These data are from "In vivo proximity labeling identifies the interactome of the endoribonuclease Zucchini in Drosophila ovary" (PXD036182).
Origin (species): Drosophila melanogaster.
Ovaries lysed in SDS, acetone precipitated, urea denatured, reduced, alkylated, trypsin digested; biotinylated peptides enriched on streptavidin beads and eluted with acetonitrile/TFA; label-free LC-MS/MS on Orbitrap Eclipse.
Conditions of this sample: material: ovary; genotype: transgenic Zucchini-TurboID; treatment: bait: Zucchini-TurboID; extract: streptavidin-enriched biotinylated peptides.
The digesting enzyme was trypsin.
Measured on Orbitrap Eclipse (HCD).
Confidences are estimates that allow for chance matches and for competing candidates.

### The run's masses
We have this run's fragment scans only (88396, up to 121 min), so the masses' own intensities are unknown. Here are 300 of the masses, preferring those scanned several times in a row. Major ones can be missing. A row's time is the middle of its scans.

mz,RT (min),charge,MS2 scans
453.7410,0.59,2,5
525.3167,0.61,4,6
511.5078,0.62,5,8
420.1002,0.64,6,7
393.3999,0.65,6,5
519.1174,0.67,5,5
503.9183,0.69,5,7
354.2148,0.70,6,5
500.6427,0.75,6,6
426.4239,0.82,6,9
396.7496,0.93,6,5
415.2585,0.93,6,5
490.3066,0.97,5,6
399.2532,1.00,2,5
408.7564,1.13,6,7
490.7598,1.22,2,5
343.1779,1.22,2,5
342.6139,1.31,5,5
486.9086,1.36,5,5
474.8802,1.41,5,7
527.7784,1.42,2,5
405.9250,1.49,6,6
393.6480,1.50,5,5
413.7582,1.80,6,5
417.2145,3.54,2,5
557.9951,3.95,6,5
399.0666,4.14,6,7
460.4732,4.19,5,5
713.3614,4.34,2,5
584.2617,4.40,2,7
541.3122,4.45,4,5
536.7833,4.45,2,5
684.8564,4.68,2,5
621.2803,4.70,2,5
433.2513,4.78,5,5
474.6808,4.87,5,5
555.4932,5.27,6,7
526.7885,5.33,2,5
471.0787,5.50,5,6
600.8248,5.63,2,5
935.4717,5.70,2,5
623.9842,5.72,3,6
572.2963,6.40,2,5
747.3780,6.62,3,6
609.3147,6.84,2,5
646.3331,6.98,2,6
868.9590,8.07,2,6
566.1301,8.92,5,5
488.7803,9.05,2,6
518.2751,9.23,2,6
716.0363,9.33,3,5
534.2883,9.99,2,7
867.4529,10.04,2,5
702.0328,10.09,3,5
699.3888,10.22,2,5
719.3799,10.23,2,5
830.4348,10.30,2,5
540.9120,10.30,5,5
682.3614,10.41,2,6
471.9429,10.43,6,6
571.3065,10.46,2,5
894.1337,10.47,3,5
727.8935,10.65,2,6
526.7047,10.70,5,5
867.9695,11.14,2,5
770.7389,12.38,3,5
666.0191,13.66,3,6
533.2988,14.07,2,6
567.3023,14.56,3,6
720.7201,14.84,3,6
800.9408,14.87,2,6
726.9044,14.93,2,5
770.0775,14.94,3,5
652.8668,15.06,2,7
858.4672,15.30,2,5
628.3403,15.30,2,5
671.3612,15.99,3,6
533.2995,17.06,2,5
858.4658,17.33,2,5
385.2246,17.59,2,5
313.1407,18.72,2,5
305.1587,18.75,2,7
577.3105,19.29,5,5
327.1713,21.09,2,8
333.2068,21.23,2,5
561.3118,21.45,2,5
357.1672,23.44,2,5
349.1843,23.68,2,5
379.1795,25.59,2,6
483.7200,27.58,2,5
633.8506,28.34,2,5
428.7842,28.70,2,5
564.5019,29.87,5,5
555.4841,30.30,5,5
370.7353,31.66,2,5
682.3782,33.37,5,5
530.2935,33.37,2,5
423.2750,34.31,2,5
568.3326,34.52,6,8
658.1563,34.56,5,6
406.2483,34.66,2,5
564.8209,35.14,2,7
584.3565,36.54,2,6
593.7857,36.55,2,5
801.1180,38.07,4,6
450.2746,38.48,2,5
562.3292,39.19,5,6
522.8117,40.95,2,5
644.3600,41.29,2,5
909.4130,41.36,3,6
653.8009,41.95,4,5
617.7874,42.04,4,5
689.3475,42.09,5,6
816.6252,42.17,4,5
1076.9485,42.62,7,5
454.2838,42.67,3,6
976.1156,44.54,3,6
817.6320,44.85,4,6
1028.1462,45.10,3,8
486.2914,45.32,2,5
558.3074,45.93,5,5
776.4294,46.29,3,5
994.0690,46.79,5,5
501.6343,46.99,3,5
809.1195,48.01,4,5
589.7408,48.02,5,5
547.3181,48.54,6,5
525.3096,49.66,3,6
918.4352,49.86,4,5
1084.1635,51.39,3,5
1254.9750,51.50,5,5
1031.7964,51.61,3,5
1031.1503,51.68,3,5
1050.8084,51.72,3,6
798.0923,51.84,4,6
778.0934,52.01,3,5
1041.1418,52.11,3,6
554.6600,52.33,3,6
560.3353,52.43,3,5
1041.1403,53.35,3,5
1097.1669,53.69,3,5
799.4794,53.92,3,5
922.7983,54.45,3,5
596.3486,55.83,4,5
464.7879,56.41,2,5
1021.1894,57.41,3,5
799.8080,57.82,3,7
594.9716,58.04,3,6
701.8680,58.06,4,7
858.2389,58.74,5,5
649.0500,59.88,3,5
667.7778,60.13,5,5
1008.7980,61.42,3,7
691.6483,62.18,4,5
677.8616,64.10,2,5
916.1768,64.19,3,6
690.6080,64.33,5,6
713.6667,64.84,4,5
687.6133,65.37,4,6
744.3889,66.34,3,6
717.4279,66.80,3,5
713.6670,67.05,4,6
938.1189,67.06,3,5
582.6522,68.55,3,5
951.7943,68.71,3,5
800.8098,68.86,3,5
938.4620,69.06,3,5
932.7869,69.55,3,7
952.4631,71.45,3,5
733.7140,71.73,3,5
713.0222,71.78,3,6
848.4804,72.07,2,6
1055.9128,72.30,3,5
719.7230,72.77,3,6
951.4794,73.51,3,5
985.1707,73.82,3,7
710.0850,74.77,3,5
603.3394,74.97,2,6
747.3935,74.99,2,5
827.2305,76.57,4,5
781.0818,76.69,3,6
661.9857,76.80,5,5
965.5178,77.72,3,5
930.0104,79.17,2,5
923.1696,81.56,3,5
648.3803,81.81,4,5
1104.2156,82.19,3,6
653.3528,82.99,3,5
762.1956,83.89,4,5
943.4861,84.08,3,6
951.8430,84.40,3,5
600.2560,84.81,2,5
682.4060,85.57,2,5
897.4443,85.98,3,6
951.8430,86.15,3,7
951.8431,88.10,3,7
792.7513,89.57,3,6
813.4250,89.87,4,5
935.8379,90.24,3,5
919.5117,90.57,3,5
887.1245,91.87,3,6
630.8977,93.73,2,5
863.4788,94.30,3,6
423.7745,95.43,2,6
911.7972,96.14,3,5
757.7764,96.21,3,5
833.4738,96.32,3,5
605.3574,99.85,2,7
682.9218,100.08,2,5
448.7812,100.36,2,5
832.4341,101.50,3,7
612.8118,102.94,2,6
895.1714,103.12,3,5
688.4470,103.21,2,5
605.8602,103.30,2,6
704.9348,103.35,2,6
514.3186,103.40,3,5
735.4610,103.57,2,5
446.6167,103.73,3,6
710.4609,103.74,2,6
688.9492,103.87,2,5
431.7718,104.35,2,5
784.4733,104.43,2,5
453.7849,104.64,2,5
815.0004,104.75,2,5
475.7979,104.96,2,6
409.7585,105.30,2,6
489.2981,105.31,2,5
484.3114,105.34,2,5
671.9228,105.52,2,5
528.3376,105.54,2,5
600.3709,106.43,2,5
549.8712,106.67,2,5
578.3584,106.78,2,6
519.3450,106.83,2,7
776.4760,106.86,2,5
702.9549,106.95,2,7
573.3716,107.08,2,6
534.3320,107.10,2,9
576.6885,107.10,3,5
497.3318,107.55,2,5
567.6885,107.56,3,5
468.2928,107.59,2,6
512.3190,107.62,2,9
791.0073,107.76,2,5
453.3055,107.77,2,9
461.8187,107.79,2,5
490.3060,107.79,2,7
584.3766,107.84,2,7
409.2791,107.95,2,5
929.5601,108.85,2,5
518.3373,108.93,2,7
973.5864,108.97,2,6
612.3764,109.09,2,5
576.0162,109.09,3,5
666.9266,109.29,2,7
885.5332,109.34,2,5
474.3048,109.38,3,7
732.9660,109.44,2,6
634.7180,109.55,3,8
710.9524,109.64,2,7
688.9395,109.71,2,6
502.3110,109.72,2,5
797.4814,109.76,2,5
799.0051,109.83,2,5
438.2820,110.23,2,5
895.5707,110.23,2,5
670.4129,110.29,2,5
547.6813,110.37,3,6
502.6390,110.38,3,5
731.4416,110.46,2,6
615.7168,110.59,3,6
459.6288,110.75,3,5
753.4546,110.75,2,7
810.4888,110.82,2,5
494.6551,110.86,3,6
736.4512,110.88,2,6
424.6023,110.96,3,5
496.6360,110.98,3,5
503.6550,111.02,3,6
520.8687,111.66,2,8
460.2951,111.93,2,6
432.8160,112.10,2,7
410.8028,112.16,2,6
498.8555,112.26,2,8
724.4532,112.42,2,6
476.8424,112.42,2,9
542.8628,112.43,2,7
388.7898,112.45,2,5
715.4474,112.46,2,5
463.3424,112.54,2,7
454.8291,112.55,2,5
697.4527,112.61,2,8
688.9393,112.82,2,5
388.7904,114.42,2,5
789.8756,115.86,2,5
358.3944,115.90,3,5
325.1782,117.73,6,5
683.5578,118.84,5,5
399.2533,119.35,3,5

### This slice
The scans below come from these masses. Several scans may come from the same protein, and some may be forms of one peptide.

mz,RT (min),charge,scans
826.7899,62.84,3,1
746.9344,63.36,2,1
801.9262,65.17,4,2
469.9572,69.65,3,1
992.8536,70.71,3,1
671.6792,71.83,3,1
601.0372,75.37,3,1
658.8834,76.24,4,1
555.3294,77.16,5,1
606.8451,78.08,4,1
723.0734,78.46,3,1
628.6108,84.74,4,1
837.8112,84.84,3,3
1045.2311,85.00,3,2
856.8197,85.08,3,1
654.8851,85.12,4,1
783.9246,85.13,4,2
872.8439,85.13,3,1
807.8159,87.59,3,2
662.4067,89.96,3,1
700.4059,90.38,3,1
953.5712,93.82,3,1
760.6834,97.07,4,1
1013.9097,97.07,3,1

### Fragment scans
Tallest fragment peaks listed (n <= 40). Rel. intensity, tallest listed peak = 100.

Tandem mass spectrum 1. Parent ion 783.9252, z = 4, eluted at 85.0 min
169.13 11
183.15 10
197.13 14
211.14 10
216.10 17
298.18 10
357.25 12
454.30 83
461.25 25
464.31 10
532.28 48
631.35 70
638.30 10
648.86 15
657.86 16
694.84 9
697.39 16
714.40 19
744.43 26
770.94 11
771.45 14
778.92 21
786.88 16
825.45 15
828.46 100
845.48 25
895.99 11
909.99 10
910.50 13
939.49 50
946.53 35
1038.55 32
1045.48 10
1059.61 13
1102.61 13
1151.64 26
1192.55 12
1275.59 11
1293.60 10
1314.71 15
Marked peaks: 357.25 (y3+), 454.30 (y4+), 697.39 (y6+), 825.45 (y7+), 939.49 (y8+), 1038.55 (y9+), 197.13 (b2+), 1151.64 (b12+), 1314.71 (b13+), 657.86 (b13++), 714.40 (b14++), 770.94 (b15++), 828.46 (b16++), 909.99 (b17++), 461.25 (y8-H2O++), 648.86 (b13-H2O++), 169.13 (a2+), 183.15 (internal-PI-CO), 211.14 (internal-PI), 771.45 (b15++ isotope), 910.50 (b17++ isotope)
Best match: VPIASNAVRAATYLLDYYLVNQNEPPIK - probable, 90%
Source protein: Lethal (3) 80Fj, isoform A (l(3)80Fj, Q7PLL6)

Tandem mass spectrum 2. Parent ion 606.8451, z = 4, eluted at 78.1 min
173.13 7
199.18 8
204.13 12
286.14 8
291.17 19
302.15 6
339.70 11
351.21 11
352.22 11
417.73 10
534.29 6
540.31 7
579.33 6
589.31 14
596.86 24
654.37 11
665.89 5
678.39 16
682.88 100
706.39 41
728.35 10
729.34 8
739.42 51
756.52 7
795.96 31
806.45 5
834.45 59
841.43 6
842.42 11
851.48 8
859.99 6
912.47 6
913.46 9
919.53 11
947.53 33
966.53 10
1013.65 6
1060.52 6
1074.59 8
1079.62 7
Marked peaks: 204.13 (y2+), 291.17 (y3+), 534.29 (y6+), 966.53 (y9+), 1079.62 (y10+), 540.31 (y10++), 596.86 (y11++), 654.37 (y12++), 682.88 (y13++), 739.42 (y14++), 795.96 (y15++), 859.99 (y16++), 706.39 (b6+), 834.45 (b7+), 417.73 (b7++), 947.53 (b8+), 851.48 (y16-NH3++), 589.31 (b5-H2O+), 678.39 (a6+), 806.45 (a7+), 919.53 (a8+), 286.14 (internal-LGD)
Best match: IRYSSVQLLGDLLYRISGVSGK - secure, 99%
Source protein: Lethal (3) 80Fj, isoform A (l(3)80Fj, Q7PLL6)

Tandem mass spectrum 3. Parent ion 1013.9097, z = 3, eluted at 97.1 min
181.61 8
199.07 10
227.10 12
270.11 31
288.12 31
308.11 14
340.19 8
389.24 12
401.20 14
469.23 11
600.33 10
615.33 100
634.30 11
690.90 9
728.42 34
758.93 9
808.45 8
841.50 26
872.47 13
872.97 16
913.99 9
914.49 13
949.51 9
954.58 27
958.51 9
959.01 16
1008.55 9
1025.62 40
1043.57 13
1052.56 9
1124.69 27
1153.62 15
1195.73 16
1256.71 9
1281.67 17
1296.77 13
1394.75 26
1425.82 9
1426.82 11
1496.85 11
Marked peaks: 389.24 (y3+), 615.33 (y5+), 728.42 (y6+), 841.50 (y7+), 954.58 (y8+), 1025.62 (y9+), 1124.69 (y10+), 1195.73 (y11+), 1296.77 (y12+), 1425.82 (y13+), 1496.85 (y14+), 288.12 (b3+), 401.20 (b4+), 600.33 (b6+), 690.90 (b13++), 872.47 (b16++), 958.51 (b18++), 1043.57 (b20++), 199.07 (b2-H2O+), 270.11 (b3-H2O+), 913.99 (b17-H2O++), 914.49 (b17-NH3++), 949.51 (b18-H2O++), 227.10 (internal-PE), 340.19 (internal-LPE), 469.23 (internal-PELE), 872.97 (b16++ isotope), 959.01 (b18++ isotope), 1426.82 (y13+ isotope)
Best match: DTALKAGQRIVNLYAETAVALLLPELEK - secure, 99%
Source protein: Lethal (3) 80Fj, isoform A (l(3)80Fj, Q7PLL6)
Probably mixed in: FC[+57.0215]LNVIQTTLSMLTASTK, 2+, precursor 1014.53. Ions: 308.11 (b2+), 634.30 (b5+), 1052.56 (y10+), 1281.67 (y12+), 1394.75 (y13+)

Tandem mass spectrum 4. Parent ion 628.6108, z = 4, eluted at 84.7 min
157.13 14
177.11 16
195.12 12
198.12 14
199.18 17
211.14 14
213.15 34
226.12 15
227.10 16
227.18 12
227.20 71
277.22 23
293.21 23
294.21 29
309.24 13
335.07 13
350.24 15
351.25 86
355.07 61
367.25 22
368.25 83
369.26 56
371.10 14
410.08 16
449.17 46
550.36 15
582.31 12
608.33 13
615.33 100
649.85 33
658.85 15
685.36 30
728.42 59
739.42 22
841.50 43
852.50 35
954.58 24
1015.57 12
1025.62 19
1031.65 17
Compared with scan 3, this peptide measures about 528.29 Da lighter. Recurring here: that scan's y5+, y6+, y7+, y8+ and y9+. Shifted by that mass, divided by the ion's charge: scan 3's b16++ to 608.33 (b11++ here).
Marked peaks: 195.12 (y3++), 615.33 (y5+), 728.42 (y6+), 841.50 (y7+), 954.58 (y8+), 1025.62 (y9+), 739.42 (b7+), 852.50 (b8+), 1015.57 (b9+), 608.33 (b11++), 658.85 (b12++), 649.85 (b12-H2O++), 685.36 (b13-H2O++), 369.26 (internal-RIV)
Best match: AGQRIVNLYAETAVALLLPELEK - secure, 99%
Source protein: Lethal (3) 80Fj, isoform A (l(3)80Fj, Q7PLL6)

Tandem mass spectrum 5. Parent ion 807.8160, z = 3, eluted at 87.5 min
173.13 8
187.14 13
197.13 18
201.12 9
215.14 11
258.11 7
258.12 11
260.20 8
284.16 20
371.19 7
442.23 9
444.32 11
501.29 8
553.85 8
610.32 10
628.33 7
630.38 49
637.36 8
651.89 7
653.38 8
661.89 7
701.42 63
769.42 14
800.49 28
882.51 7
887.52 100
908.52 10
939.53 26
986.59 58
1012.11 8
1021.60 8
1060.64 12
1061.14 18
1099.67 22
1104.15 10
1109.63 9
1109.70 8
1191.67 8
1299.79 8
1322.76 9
Marked peaks: 260.20 (y2+), 187.14 (y3++), 444.32 (y4+), 630.38 (y6+), 701.42 (y7+), 800.49 (y8+), 887.52 (y9+), 986.59 (y10+), 1099.67 (y11+), 1299.79 (y13+), 1012.11 (y20++), 1060.64 (y21++), 1104.15 (y22++), 215.14 (b2+), 1322.76 (b13+), 661.89 (b13++), 197.13 (b2-H2O+), 284.16 (b3-H2O+), 1191.67 (b12-H2O+), 173.13 (internal-LS-CO), 201.12 (internal-LS), 258.11 (internal-AGE), 371.19 (internal-GEAL), 637.36 (internal-PPVNTK), 1061.14 (y21++ isotope)
Best match: LTSPPVNTKALSILVSVAGEALIK - secure, 99%
Source protein: Lethal (3) 80Fj, isoform A (l(3)80Fj, Q7PLL6)

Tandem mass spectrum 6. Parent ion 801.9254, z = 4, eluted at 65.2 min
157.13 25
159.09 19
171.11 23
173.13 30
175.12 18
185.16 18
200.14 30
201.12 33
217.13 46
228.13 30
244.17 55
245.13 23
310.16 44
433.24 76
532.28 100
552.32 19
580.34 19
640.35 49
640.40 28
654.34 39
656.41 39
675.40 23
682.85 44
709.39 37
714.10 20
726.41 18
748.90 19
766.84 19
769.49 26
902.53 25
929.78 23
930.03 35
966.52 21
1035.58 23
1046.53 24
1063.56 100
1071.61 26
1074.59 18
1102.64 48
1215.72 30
Marked peaks: 244.17 (y2+), 640.40 (y6+), 966.52 (y17++), 1071.61 (b11+)
Best match: TKTASVELLGAMAFC[+57.0215]APKQLSSC[+57.0215]LPSIVPK - uncertain, 60%; something unlisted - uncertain, 40%
Source protein: Lethal (3) 80Fj, isoform A (l(3)80Fj, Q7PLL6), if the peptide is right

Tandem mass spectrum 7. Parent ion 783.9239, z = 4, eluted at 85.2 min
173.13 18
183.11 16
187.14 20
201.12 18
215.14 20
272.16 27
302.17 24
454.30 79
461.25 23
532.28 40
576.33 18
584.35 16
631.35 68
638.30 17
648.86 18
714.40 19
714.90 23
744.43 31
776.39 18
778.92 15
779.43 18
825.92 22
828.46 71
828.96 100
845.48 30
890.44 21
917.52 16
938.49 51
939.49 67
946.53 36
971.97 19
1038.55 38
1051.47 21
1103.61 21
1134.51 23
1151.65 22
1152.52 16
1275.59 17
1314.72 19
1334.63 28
The same precursor as scan 1 and at about the same time. Shared peaks include that scan's b12+, b13+, b14++, b16++, y4+, y8+ and y9+.
Marked peaks: 454.30 (y4+), 939.49 (y8+), 1038.55 (y9+), 1151.65 (b12+), 576.33 (b12++), 1314.72 (b13+), 714.40 (b14++), 828.46 (b16++), 461.25 (y8-H2O++), 648.86 (b13-H2O++), 779.43 (precursor-H2O++++), 272.16 (internal-IAS), 714.90 (b14++ isotope), 828.96 (b16++ isotope)
Best match: VPIASNAVRAATYLLDYYLVNQNEPPIK - probable, 90%
Source protein: Lethal (3) 80Fj, isoform A (l(3)80Fj, Q7PLL6)

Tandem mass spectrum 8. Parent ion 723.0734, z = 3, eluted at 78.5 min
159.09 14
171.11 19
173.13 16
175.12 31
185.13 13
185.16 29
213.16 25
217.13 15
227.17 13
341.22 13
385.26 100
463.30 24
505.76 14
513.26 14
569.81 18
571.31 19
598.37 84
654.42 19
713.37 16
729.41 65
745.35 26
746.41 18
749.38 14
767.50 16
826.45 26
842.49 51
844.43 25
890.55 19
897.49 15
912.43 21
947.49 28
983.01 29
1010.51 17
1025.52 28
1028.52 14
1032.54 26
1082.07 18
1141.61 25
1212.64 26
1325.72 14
Marked peaks: 175.12 (y1+), 598.37 (y5+), 729.41 (y6+), 842.49 (y7+), 844.43 (b7+), 1028.52 (b9+), 1141.61 (b10+), 571.31 (b10++), 1212.64 (b11+), 1325.72 (b12+), 1010.51 (b9-H2O+), 505.76 (b9-H2O++)
Best match: FIHFIDAPSLALIMPVVQR - probable, 90%
Source protein: Lethal (3) 80Fj, isoform A (l(3)80Fj, Q7PLL6)

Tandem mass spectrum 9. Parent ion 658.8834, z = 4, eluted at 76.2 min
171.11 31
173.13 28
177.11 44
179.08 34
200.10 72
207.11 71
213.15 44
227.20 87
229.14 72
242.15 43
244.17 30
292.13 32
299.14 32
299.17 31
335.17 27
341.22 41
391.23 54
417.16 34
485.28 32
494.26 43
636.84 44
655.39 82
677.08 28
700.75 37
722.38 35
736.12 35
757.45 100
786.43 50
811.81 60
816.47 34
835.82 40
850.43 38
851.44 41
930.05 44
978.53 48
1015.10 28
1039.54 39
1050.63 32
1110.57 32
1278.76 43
Marked peaks: 494.26 (y4+), 722.38 (y6+), 850.43 (y7+), 978.53 (y8+), 816.47 (y15++), 930.05 (y17++), 1015.10 (y19++), 677.08 (y19+++), 1050.63 (y20++), 700.75 (y20+++), 757.45 (y22+++), 811.81 (y23+++), 200.10 (b3+), 786.43 (y7-CH4SO+), 242.15 (internal-GIA), 292.13 (internal-AYG), 299.17 (internal-GIAG), 341.22 (internal-AGIV), 851.44 (y7+ isotope)
Best match: GAAYGIAGIVKGLGILSLKQLDIM[+15.9949]SK - probable, 90%
Source protein: Lethal (3) 80Fj, isoform A (l(3)80Fj, Q7PLL6)

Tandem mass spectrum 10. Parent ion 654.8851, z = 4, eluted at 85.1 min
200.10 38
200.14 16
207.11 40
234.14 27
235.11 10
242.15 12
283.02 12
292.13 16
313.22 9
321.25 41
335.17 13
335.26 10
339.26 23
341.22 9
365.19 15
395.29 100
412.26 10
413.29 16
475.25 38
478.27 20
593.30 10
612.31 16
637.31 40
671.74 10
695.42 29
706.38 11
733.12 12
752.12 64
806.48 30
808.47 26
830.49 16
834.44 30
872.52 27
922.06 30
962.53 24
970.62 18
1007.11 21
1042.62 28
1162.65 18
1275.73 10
Relative to scan 9, this peptide measures about 15.99 Da lighter. Recurring here: that scan's b3+. Shifted by that mass, divided by the ion's charge: that scan's y4+ to 478.27, y6+ to 706.38, y7+ to 834.44, y8+ to 962.53, y15++ to 808.47.
Marked peaks: 234.14 (y2+), 365.19 (y3+), 478.27 (y4+), 593.30 (y5+), 706.38 (y6+), 834.44 (y7+), 962.53 (y8+), 1162.65 (y10+), 1275.73 (y11+), 808.47 (y15++), 872.52 (y16++), 922.06 (y17++), 1007.11 (y19++), 671.74 (y19+++), 1042.62 (y20++), 695.42 (y20+++), 733.12 (y21+++), 752.12 (y22+++), 806.48 (y23+++), 200.10 (b3+), 207.11 (internal-AY-CO), 235.11 (internal-AY), 242.15 (internal-QL), 292.13 (internal-AYG), 341.22 (internal-AGIV)
Best match: GAAYGIAGIVKGLGILSLKQLDIMSK - secure, 99%
Source protein: Lethal (3) 80Fj, isoform A (l(3)80Fj, Q7PLL6)

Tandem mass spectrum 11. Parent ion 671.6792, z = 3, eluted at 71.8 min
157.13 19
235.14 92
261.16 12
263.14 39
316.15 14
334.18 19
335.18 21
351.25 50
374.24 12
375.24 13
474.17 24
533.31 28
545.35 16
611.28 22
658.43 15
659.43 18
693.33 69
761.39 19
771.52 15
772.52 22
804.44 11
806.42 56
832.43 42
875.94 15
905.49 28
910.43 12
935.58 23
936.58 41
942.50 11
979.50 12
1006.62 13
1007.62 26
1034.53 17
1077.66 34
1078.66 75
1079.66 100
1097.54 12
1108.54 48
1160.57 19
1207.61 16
Marked peaks: 533.31 (y5+), 693.33 (y6+), 806.42 (y7+), 905.49 (y8+), 1034.53 (y9+), 761.39 (b7+), 832.43 (b8+), 979.50 (b9+), 1108.54 (b10+), 1207.61 (b11+), 804.44 (a8+)
Best match: SREGALFAFEVLC[+57.0215]STLGR - probable, 90%
Source protein: Lethal (3) 80Fj, isoform A (l(3)80Fj, Q7PLL6)

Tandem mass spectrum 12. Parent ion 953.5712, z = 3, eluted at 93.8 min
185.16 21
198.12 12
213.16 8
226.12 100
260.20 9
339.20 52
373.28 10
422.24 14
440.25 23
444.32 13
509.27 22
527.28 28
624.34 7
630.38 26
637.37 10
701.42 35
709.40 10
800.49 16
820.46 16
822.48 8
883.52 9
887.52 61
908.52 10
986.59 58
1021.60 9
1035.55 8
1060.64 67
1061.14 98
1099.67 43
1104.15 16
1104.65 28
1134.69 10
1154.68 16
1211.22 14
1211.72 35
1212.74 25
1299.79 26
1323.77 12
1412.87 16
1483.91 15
Relative to scan 5, this peptide measures about 437.27 Da heavier. Shared peaks include scan 5's y7+, y8+, y9+, y10+, y11+, y13+, y21++ and y22++.
Marked peaks: 260.20 (y2+), 373.28 (y3+), 444.32 (y4+), 630.38 (y6+), 701.42 (y7+), 800.49 (y8+), 887.52 (y9+), 986.59 (y10+), 1099.67 (y11+), 1299.79 (y13+), 1412.87 (y14+), 1483.91 (y15+), 1060.64 (y21++), 1104.15 (y22++), 1154.68 (y23++), 1211.22 (y24++), 1323.77 (y26++), 213.16 (b2+), 1021.60 (b20-NH3++), 185.16 (a2+), 198.12 (internal-PQ-CO), 226.12 (internal-PQ), 339.20 (internal-PQL), 440.25 (internal-PQLT), 509.27 (internal-PPVNT), 527.28 (internal-PQLTS), 624.34 (internal-PQLTSP), 637.37 (internal-PPVNTK), 1061.14 (y21++ isotope), 1104.65 (y22++ isotope), 1211.72 (y24++ isotope)
Best match: LVPQLTSPPVNTKALSILVSVAGEALIK - secure, 99%
Source protein: Lethal (3) 80Fj, isoform A (l(3)80Fj, Q7PLL6)

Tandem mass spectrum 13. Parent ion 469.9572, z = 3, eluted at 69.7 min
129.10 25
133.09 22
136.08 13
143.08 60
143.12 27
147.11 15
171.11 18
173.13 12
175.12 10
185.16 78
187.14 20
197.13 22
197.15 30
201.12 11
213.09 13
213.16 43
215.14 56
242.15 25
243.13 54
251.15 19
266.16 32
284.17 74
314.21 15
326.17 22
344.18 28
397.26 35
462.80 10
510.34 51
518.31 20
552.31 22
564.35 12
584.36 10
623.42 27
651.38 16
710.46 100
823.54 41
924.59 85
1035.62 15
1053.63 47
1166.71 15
Marked peaks: 147.11 (y1+), 284.17 (y2+), 397.26 (y3+), 510.34 (y4+), 623.42 (y5+), 710.46 (y6+), 823.54 (y7+), 924.59 (y8+), 462.80 (y8++), 1053.63 (y9+), 1166.71 (y10+), 143.08 (b2+), 242.15 (b3+), 129.10 (y1-H2O+), 266.16 (y2-H2O+), 1035.62 (y9-H2O+), 518.31 (y9-H2O++), 143.12 (internal-AV-CO), 171.11 (internal-AV), 173.13 (internal-LS-CO), 185.16 (internal-VL-CO), 187.14 (internal-TL-CO), 197.13 (internal-TL-H2O), 201.12 (internal-LS), 213.16 (internal-VL), 215.14 (internal-TL), 243.13 (internal-LE), 251.15 (internal-LH), 314.21 (internal-LSI), 326.17 (internal-LET-H2O), 344.18 (internal-LET)
Best match: AAVLETLSILLHK - secure, 99%
Source protein: Lethal (3) 80Fj, isoform A (l(3)80Fj, Q7PLL6)

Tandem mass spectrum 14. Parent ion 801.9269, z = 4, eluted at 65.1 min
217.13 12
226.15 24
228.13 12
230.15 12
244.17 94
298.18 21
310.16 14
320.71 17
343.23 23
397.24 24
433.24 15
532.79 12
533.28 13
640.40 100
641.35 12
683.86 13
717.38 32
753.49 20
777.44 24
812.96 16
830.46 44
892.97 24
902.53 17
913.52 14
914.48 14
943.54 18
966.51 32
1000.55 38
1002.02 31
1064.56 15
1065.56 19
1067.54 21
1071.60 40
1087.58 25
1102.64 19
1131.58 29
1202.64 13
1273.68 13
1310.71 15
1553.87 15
Marked peaks: 244.17 (y2+), 343.23 (y3+), 640.40 (y6+), 320.71 (y6++), 753.49 (y7+), 913.52 (y8+), 1087.58 (y10+), 1553.87 (y14+), 777.44 (y14++), 812.96 (y15++), 892.97 (y16++), 966.51 (y17++), 1002.02 (y18++), 1067.54 (y19++), 1131.58 (y21++), 230.15 (b2+), 717.38 (b7+), 830.46 (b8+), 943.54 (b9+), 1071.60 (b11+), 1202.64 (b12+), 1273.68 (b13+), 226.15 (y2-H2O+), 1310.71 (y12-H2O+), 298.18 (internal-LPS), 397.24 (internal-PSIV)
Best match: TKTASVELLGAMAFC[+57.0215]APKQLSSC[+57.0215]LPSIVPK - secure, 99%
Source protein: Lethal (3) 80Fj, isoform A (l(3)80Fj, Q7PLL6)

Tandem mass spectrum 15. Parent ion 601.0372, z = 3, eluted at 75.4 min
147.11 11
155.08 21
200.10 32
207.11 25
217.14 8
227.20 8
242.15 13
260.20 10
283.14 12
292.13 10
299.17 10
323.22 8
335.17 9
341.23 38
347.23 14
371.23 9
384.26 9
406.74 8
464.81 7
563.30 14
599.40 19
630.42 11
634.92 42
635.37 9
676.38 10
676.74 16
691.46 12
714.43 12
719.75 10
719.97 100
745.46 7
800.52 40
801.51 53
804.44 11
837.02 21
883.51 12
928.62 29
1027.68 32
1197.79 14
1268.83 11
Against scan 10, this peptide measures about 815.42 Da lighter. Shared peaks include that scan's b3+. Moved by the same mass, divided by the ion's charge: that scan's y8+ to 147.11 (y1+ here), y10+ to 347.23 (y3+ here), y16++ to 464.81 (y9++ here), y19++ to 599.40 (y12++ here), y20++ to 634.92 (y13++ here).
Marked peaks: 147.11 (y1+), 260.20 (y2+), 347.23 (y3+), 630.42 (y6+), 800.52 (y8+), 928.62 (y9+), 464.81 (y9++), 1027.68 (y10+), 1197.79 (y12+), 599.40 (y12++), 1268.83 (y13+), 634.92 (y13++), 691.46 (y14++), 719.97 (y15++), 801.51 (y16++), 837.02 (y17++), 200.10 (b3+), 242.15 (internal-GIA), 292.13 (internal-AYG), 299.17 (internal-GIAG), 371.23 (internal-GILS)
Best match: GAAYGIAGIVKGLGILSLK - secure, 99%
Source protein: Lethal (3) 80Fj, isoform A (l(3)80Fj, Q7PLL6)

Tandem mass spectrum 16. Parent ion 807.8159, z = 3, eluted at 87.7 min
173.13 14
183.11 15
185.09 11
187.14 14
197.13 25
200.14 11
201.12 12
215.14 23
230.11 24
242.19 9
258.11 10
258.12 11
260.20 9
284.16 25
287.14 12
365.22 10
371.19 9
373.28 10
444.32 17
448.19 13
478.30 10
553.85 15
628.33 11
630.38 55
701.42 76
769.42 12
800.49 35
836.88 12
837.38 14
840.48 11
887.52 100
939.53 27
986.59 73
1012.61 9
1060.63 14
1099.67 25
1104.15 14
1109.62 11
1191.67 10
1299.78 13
The same precursor as scan 5 and at about the same time. Recurring here: scan 5's y7+, y8+, y9+, y10+, y11+, y13+, y21++ and y22++.
Marked peaks: 260.20 (y2+), 373.28 (y3+), 187.14 (y3++), 444.32 (y4+), 630.38 (y6+), 701.42 (y7+), 800.49 (y8+), 887.52 (y9+), 986.59 (y10+), 1099.67 (y11+), 1299.78 (y13+), 1060.63 (y21++), 1104.15 (y22++), 215.14 (b2+), 242.19 (y2-H2O+), 197.13 (b2-H2O+), 284.16 (b3-H2O+), 1191.67 (b12-H2O+), 173.13 (internal-LS-CO), 183.11 (internal-LS-H2O), 185.09 (internal-SP), 200.14 (internal-KA), 201.12 (internal-LS), 258.11 (internal-AGE), 371.19 (internal-GEAL)
Best match: LTSPPVNTKALSILVSVAGEALIK - secure, 99%
Source protein: Lethal (3) 80Fj, isoform A (l(3)80Fj, Q7PLL6)

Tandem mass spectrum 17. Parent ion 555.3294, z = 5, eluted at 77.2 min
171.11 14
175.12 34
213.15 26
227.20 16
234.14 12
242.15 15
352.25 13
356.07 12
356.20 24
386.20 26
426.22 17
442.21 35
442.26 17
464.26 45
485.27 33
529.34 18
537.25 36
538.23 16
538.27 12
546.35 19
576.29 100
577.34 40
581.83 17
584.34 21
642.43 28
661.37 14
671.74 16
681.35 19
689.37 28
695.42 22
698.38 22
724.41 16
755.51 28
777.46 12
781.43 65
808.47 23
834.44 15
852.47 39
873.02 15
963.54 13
Against scan 10, the neutral mass is about 156.10 Da heavier. Shared peaks include that scan's y2+, y7+, y15++, y19+++ and y20+++. Moved by the same mass: scan 10's b3+ to 356.20 (b4+ here).
Marked peaks: 234.14 (y2+), 834.44 (y7+), 581.83 (y10++), 808.47 (y15++), 671.74 (y19+++), 695.42 (y20+++), 356.20 (b4+), 576.29 (b6+), 689.37 (b7+), 661.37 (a7+), 242.15 (internal-GIA), 485.27 (internal-KQLD)
Best match: RGAAYGIAGIVKGLGILSLKQLDIMSK - probable, 90%
Source protein: Lethal (3) 80Fj, isoform A (l(3)80Fj, Q7PLL6)

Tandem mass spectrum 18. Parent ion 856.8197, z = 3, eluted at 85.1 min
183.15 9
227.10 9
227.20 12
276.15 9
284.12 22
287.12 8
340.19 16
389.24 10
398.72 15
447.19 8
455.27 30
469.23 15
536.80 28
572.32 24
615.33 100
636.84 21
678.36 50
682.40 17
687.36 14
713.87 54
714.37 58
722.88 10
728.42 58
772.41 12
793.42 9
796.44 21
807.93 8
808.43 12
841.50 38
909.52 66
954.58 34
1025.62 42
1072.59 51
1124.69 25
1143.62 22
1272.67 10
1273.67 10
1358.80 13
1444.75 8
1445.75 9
Marked peaks: no ion series assigned
Best match: unknown

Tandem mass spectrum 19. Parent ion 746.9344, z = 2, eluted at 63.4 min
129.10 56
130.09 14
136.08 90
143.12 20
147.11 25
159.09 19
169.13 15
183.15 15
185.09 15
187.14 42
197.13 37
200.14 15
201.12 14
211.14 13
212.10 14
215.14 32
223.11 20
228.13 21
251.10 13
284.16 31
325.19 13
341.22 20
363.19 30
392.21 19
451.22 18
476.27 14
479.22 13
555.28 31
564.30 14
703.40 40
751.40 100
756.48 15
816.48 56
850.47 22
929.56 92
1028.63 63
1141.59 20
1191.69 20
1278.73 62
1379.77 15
Marked peaks: 147.11 (y1+), 363.19 (y3+), 476.27 (y4+), 703.40 (y6+), 816.48 (y7+), 929.56 (y8+), 1028.63 (y9+), 1191.69 (y10+), 1278.73 (y11+), 1379.77 (y12+), 215.14 (b2+), 564.30 (b5+), 129.10 (y1-H2O+), 130.09 (y1-NH3+), 197.13 (b2-H2O+), 284.16 (b3-H2O+), 187.14 (a2+), 200.14 (internal-IN-CO), 201.12 (internal-LS), 223.11 (internal-SY-CO), 228.13 (internal-IN), 251.10 (internal-SY), 341.22 (internal-LIN), 451.22 (internal-TSYV), 136.08 (imm. Y)
Best match: ITSYVLINILSEK - secure, 99%
Source protein: Lethal (3) 80Fj, isoform A (l(3)80Fj, Q7PLL6)

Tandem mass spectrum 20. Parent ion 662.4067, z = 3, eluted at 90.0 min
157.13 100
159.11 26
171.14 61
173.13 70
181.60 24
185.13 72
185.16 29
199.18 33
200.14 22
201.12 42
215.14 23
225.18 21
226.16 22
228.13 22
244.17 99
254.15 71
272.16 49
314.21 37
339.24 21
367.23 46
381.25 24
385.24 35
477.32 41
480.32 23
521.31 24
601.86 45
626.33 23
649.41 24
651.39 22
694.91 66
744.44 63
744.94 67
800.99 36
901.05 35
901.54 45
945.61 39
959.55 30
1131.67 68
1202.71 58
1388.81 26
Marked peaks: 244.17 (y2+), 381.25 (y6++), 945.61 (y8+), 1131.67 (y10+), 1202.71 (y11+), 601.86 (y11++), 651.39 (y12++), 1388.81 (y13+), 694.91 (y13++), 744.44 (y14++), 800.99 (y15++), 901.05 (y17++), 185.13 (b2+), 272.16 (b3+), 385.24 (b4+), 226.16 (y2-H2O+), 339.24 (y3-H2O+), 254.15 (b3-H2O+), 367.23 (b4-H2O+), 480.32 (b5-H2O+), 157.13 (a2+), 173.13 (internal-LS-CO), 201.12 (internal-LS), 228.13 (internal-VAG), 314.21 (internal-LSI), 744.94 (y14++ isotope)
Best match: ALSILVSVAGEALIKYLPK - secure, 99%
Source protein: Lethal (3) 80Fj, isoform A (l(3)80Fj, Q7PLL6)

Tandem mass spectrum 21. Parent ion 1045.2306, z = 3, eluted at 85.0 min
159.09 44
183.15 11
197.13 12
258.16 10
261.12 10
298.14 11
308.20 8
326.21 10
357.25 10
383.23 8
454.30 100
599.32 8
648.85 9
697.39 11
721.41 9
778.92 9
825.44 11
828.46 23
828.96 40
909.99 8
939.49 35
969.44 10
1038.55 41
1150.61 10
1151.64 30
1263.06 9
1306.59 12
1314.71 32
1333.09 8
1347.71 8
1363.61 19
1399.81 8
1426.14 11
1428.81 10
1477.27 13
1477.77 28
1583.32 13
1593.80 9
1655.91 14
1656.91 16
Marked peaks: 357.25 (y3+), 454.30 (y4+), 697.39 (y6+), 825.44 (y7+), 939.49 (y8+), 1038.55 (y9+), 1477.77 (y12+), 197.13 (b2+), 1151.64 (b12+), 1314.71 (b13+), 1655.91 (b16+), 828.46 (b16++), 909.99 (b17++), 648.85 (b13-H2O++), 308.20 (internal-PPI), 828.96 (b16++ isotope), 1656.91 (b16+ isotope)
Best match: VPIASNAVRAATYLLDYYLVNQNEPPIK as its M+1 isotope - probable, 90%
Source protein: Lethal (3) 80Fj, isoform A (l(3)80Fj, Q7PLL6)

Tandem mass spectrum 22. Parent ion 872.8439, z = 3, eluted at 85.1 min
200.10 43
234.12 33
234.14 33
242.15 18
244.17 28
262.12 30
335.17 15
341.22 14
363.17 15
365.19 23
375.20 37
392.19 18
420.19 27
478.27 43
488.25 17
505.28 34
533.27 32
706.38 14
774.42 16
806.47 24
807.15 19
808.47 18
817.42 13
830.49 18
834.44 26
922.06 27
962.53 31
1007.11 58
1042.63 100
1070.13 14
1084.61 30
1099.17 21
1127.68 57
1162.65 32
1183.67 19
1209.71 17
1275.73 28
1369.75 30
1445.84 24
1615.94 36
Same neutral mass as scan 10, in a different charge state and at about the same time. Shared peaks include scan 10's y8+, y10+, y11+, y15++, y17++, y19++, y20++ and y23+++.
Marked peaks: 234.14 (y2+), 365.19 (y3+), 478.27 (y4+), 706.38 (y6+), 834.44 (y7+), 962.53 (y8+), 1162.65 (y10+), 1275.73 (y11+), 1445.84 (y13+), 1615.94 (y15+), 808.47 (y15++), 922.06 (y17++), 1007.11 (y19++), 1042.63 (y20++), 1099.17 (y21++), 1127.68 (y22++), 806.47 (y23+++), 200.10 (b3+), 363.17 (b4+), 420.19 (b5+), 533.27 (b6+), 774.42 (b9+), 1070.13 (b22++), 817.42 (y7-NH3+), 1183.67 (b24-NH3++), 335.17 (a4+), 392.19 (a5+), 505.28 (a6+), 242.15 (internal-QL), 341.22 (internal-AGIV)
Best match: GAAYGIAGIVKGLGILSLKQLDIMSK - secure, 99%
Source protein: Lethal (3) 80Fj, isoform A (l(3)80Fj, Q7PLL6)

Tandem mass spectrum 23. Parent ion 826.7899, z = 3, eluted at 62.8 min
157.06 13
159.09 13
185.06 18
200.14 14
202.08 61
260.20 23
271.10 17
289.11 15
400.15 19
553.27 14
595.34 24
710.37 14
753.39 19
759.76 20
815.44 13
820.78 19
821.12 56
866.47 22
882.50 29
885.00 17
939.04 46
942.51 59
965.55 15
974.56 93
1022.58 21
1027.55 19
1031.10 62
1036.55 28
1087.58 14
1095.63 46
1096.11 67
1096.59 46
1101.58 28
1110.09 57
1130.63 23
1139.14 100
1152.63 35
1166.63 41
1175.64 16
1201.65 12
Marked peaks: 260.20 (y2+), 595.34 (y5+), 710.37 (y6+), 882.50 (y15++), 939.04 (y16++), 974.56 (y17++), 1031.10 (y18++), 1095.63 (y19++), 1139.14 (y20++), 759.76 (y20+++), 202.08 (b2+), 289.11 (b3+), 885.00 (b16++), 942.51 (b17++), 1036.55 (b19++), 1110.09 (b20++), 1166.63 (b21++), 965.55 (y17-H2O++), 1130.63 (y20-NH3++), 185.06 (b2-NH3+), 271.10 (b3-H2O+), 400.15 (b4-H2O+), 1027.55 (b19-H2O++), 1101.58 (b20-NH3++), 820.78 (precursor-H2O+++), 821.12 (precursor-NH3+++)
Best match: SNSELALISILRLRSDDTSFLK - secure, 99%
Source protein: Lethal (3) 80Fj, isoform A (l(3)80Fj, Q7PLL6)

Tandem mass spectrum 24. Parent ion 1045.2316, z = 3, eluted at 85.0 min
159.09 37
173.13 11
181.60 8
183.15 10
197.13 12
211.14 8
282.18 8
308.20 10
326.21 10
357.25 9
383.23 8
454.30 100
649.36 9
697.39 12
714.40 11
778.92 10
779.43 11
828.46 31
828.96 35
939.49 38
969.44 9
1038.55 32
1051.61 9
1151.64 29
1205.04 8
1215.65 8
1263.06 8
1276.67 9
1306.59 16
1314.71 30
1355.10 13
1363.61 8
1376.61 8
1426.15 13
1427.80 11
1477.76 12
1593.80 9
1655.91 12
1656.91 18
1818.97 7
Marked peaks: 357.25 (y3+), 454.30 (y4+), 697.39 (y6+), 939.49 (y8+), 1038.55 (y9+), 1477.76 (y12+), 197.13 (b2+), 1151.64 (b12+), 1314.71 (b13+), 1427.80 (b14+), 714.40 (b14++), 1655.91 (b16+), 828.46 (b16++), 1818.97 (b17+), 183.15 (internal-PI-CO), 211.14 (internal-PI), 282.18 (internal-PIA), 308.20 (internal-PPI), 828.96 (b16++ isotope), 1656.91 (b16+ isotope)
Best match: VPIASNAVRAATYLLDYYLVNQNEPPIK as its M+1 isotope - probable, 90%
Source protein: Lethal (3) 80Fj, isoform A (l(3)80Fj, Q7PLL6)

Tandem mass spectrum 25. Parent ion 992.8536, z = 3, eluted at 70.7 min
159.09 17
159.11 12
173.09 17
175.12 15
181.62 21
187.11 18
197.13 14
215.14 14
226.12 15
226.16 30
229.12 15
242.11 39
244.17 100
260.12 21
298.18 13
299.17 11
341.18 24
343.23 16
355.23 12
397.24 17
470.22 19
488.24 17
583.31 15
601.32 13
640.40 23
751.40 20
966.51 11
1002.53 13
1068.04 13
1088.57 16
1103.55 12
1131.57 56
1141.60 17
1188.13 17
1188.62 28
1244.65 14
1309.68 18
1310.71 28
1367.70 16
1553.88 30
Marked peaks: 244.17 (y2+), 343.23 (y3+), 640.40 (y6+), 1553.88 (y14+), 966.51 (y17++), 1131.57 (y21++), 1188.13 (y22++), 1244.65 (y23++), 173.09 (b2+), 260.12 (b3+), 488.24 (b5+), 601.32 (b6+), 226.16 (y2-H2O+), 1310.71 (y12-H2O+), 242.11 (b3-H2O+), 341.18 (b4-H2O+), 470.22 (b5-H2O+), 583.31 (b6-H2O+), 159.11 (internal-SV-CO), 187.11 (internal-SV), 197.13 (internal-VP), 229.12 (internal-VE), 298.18 (internal-LPS), 355.23 (internal-LLGA), 397.24 (internal-PSIV)
Best match: TASVELLGAMAFC[+57.0215]APKQLSSC[+57.0215]LPSIVPK as its M+1 isotope - probable, 90%
Source protein: Lethal (3) 80Fj, isoform A (l(3)80Fj, Q7PLL6)

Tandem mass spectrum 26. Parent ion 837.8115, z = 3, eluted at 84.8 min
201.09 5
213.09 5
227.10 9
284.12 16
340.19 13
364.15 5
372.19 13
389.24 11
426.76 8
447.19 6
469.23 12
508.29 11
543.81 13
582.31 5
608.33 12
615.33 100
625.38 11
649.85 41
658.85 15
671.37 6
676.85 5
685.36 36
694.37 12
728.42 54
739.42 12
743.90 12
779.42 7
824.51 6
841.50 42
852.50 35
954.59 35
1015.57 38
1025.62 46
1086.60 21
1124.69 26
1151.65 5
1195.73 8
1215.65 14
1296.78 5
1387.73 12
Same neutral mass as scan 4, at another charge and at about the same time. The peaks in common include that scan's b9+, b11++, b12++, y5+, y6+, y7+, y8+ and y9+.
Marked peaks: 389.24 (y3+), 615.33 (y5+), 728.42 (y6+), 841.50 (y7+), 954.59 (y8+), 1025.62 (y9+), 1124.69 (y10+), 1195.73 (y11+), 1296.78 (y12+), 625.38 (b6+), 739.42 (b7+), 852.50 (b8+), 426.76 (b8++), 1015.57 (b9+), 508.29 (b9++), 1086.60 (b10+), 543.81 (b10++), 1215.65 (b11+), 608.33 (b11++), 658.85 (b12++), 1387.73 (b13+), 694.37 (b13++), 743.90 (b14++), 779.42 (b15++), 649.85 (b12-H2O++), 685.36 (b13-H2O++), 824.51 (a8+), 201.09 (internal-AE), 227.10 (internal-PE), 340.19 (internal-LPE), 364.15 (internal-YAE), 469.23 (internal-PELE)
Best match: AGQRIVNLYAETAVALLLPELEK - secure, 99%
Source protein: Lethal (3) 80Fj, isoform A (l(3)80Fj, Q7PLL6)

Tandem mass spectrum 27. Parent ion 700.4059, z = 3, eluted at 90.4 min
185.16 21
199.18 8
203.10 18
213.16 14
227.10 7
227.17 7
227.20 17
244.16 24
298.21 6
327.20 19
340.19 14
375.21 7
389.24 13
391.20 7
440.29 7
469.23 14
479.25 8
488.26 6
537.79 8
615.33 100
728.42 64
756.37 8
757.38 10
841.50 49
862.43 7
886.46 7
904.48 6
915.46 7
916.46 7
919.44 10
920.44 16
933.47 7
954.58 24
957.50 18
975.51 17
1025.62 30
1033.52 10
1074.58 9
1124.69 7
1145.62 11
Against scan 26, this peptide measures about 412.22 Da lighter. Recurring here: that scan's y3+, y5+, y6+, y7+, y8+, y9+ and y10+. Shifted by that mass: scan 26's b6+ to 213.16 (b2+ here), b7+ to 327.20 (b3+ here), b8+ to 440.29 (b4+ here), b13+ to 975.51 (b9+ here).
Marked peaks: 389.24 (y3+), 615.33 (y5+), 728.42 (y6+), 841.50 (y7+), 954.58 (y8+), 1025.62 (y9+), 1124.69 (y10+), 213.16 (b2+), 327.20 (b3+), 440.29 (b4+), 904.48 (b8+), 975.51 (b9+), 1074.58 (b10+), 1145.62 (b11+), 886.46 (b8-H2O+), 957.50 (b9-H2O+), 185.16 (a2+), 199.18 (internal-LL-CO), 227.10 (internal-PE), 227.17 (internal-LL), 298.21 (internal-ALL), 340.19 (internal-LPE), 391.20 (internal-NLY), 469.23 (internal-PELE)
Best match: IVNLYAETAVALLLPELEK - secure, 99%
Source protein: Lethal (3) 80Fj, isoform A (l(3)80Fj, Q7PLL6)
Probably mixed in: ITM[+15.9949]LSQGVSMLYSFFMPK, 3+, precursor 699.35. Ions: 244.16 (y2+), 375.21 (y3+), 756.37 (y6+), 919.44 (y7+), 933.47 (b9+)

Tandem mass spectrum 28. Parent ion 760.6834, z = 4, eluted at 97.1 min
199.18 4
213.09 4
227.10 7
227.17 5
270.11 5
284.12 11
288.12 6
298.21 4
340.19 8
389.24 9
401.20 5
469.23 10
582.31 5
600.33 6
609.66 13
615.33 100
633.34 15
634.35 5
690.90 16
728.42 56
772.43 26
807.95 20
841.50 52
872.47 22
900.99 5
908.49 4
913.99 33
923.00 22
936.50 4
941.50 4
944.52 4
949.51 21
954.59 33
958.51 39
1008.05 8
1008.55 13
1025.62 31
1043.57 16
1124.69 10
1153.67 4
Same neutral mass as scan 3, at another charge and at about the same time. The peaks in common include that scan's b20++, y3+, y5+, y6+, y7+, y8+, y9+ and y10+.
Marked peaks: 389.24 (y3+), 615.33 (y5+), 728.42 (y6+), 841.50 (y7+), 954.59 (y8+), 1025.62 (y9+), 1124.69 (y10+), 288.12 (b3+), 401.20 (b4+), 600.33 (b6+), 1153.67 (b11+), 634.35 (b12++), 690.90 (b13++), 772.43 (b14++), 807.95 (b15++), 872.47 (b16++), 923.00 (b17++), 958.51 (b18++), 1008.05 (b19++), 1043.57 (b20++), 270.11 (b3-H2O+), 913.99 (b17-H2O++), 949.51 (b18-H2O++), 199.18 (internal-LL-CO), 227.10 (internal-PE), 227.17 (internal-LL), 298.21 (internal-ALL), 340.19 (internal-LPE), 469.23 (internal-PELE), 1008.55 (b19++ isotope)
Best match: DTALKAGQRIVNLYAETAVALLLPELEK - secure, 99%
Source protein: Lethal (3) 80Fj, isoform A (l(3)80Fj, Q7PLL6)

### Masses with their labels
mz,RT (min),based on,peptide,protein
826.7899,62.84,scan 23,SNSELALISILRLRSDDTSFLK,l(3)80Fj
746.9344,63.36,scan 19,ITSYVLINILSEK,l(3)80Fj
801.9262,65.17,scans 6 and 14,TKTASVELLGAMAFC[+57.0215]APKQLSSC[+57.0215]LPSIVPK,l(3)80Fj
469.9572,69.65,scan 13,AAVLETLSILLHK,l(3)80Fj
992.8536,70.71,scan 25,TASVELLGAMAFC[+57.0215]APKQLSSC[+57.0215]LPSIVPK as its M+1 isotope,l(3)80Fj
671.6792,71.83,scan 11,SREGALFAFEVLC[+57.0215]STLGR,l(3)80Fj
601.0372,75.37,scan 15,GAAYGIAGIVKGLGILSLK,l(3)80Fj
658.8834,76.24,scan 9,GAAYGIAGIVKGLGILSLKQLDIM[+15.9949]SK,l(3)80Fj
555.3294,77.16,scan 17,RGAAYGIAGIVKGLGILSLKQLDIMSK,l(3)80Fj
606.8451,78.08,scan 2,IRYSSVQLLGDLLYRISGVSGK,l(3)80Fj
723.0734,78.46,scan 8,FIHFIDAPSLALIMPVVQR,l(3)80Fj
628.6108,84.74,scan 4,AGQRIVNLYAETAVALLLPELEK,l(3)80Fj
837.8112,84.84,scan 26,AGQRIVNLYAETAVALLLPELEK,l(3)80Fj
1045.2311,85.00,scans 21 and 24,VPIASNAVRAATYLLDYYLVNQNEPPIK as its M+1 isotope,l(3)80Fj
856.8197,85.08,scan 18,not assigned,-
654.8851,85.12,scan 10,GAAYGIAGIVKGLGILSLKQLDIMSK,l(3)80Fj
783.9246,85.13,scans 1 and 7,VPIASNAVRAATYLLDYYLVNQNEPPIK,l(3)80Fj
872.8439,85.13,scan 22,GAAYGIAGIVKGLGILSLKQLDIMSK,l(3)80Fj
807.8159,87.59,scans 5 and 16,LTSPPVNTKALSILVSVAGEALIK,l(3)80Fj
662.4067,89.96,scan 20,ALSILVSVAGEALIKYLPK,l(3)80Fj
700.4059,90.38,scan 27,IVNLYAETAVALLLPELEK,l(3)80Fj
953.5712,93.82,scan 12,LVPQLTSPPVNTKALSILVSVAGEALIK,l(3)80Fj
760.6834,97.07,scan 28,DTALKAGQRIVNLYAETAVALLLPELEK,l(3)80Fj
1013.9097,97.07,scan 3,DTALKAGQRIVNLYAETAVALLLPELEK,l(3)80Fj

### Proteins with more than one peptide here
- Scans 1, 2, 3, 4, 5, 7, 8, 9, 10, 11, 12, 13, 14, 15, 16, 17, 19, 20, 21, 22, 23, 24, 25, 26, 27 and 28: 18 peptides of Lethal (3) 80Fj, isoform A (l(3)80Fj, Q7PLL6). These scans cover residues 1353-1379, 1392-1409, 1471-1500, 1562-1580, 1753-1780, 1789-1810, 2040-2071, 2283-2295, 2467-2507 and 2568-2589 of its 2630 residues. Scan 6 may belong here too.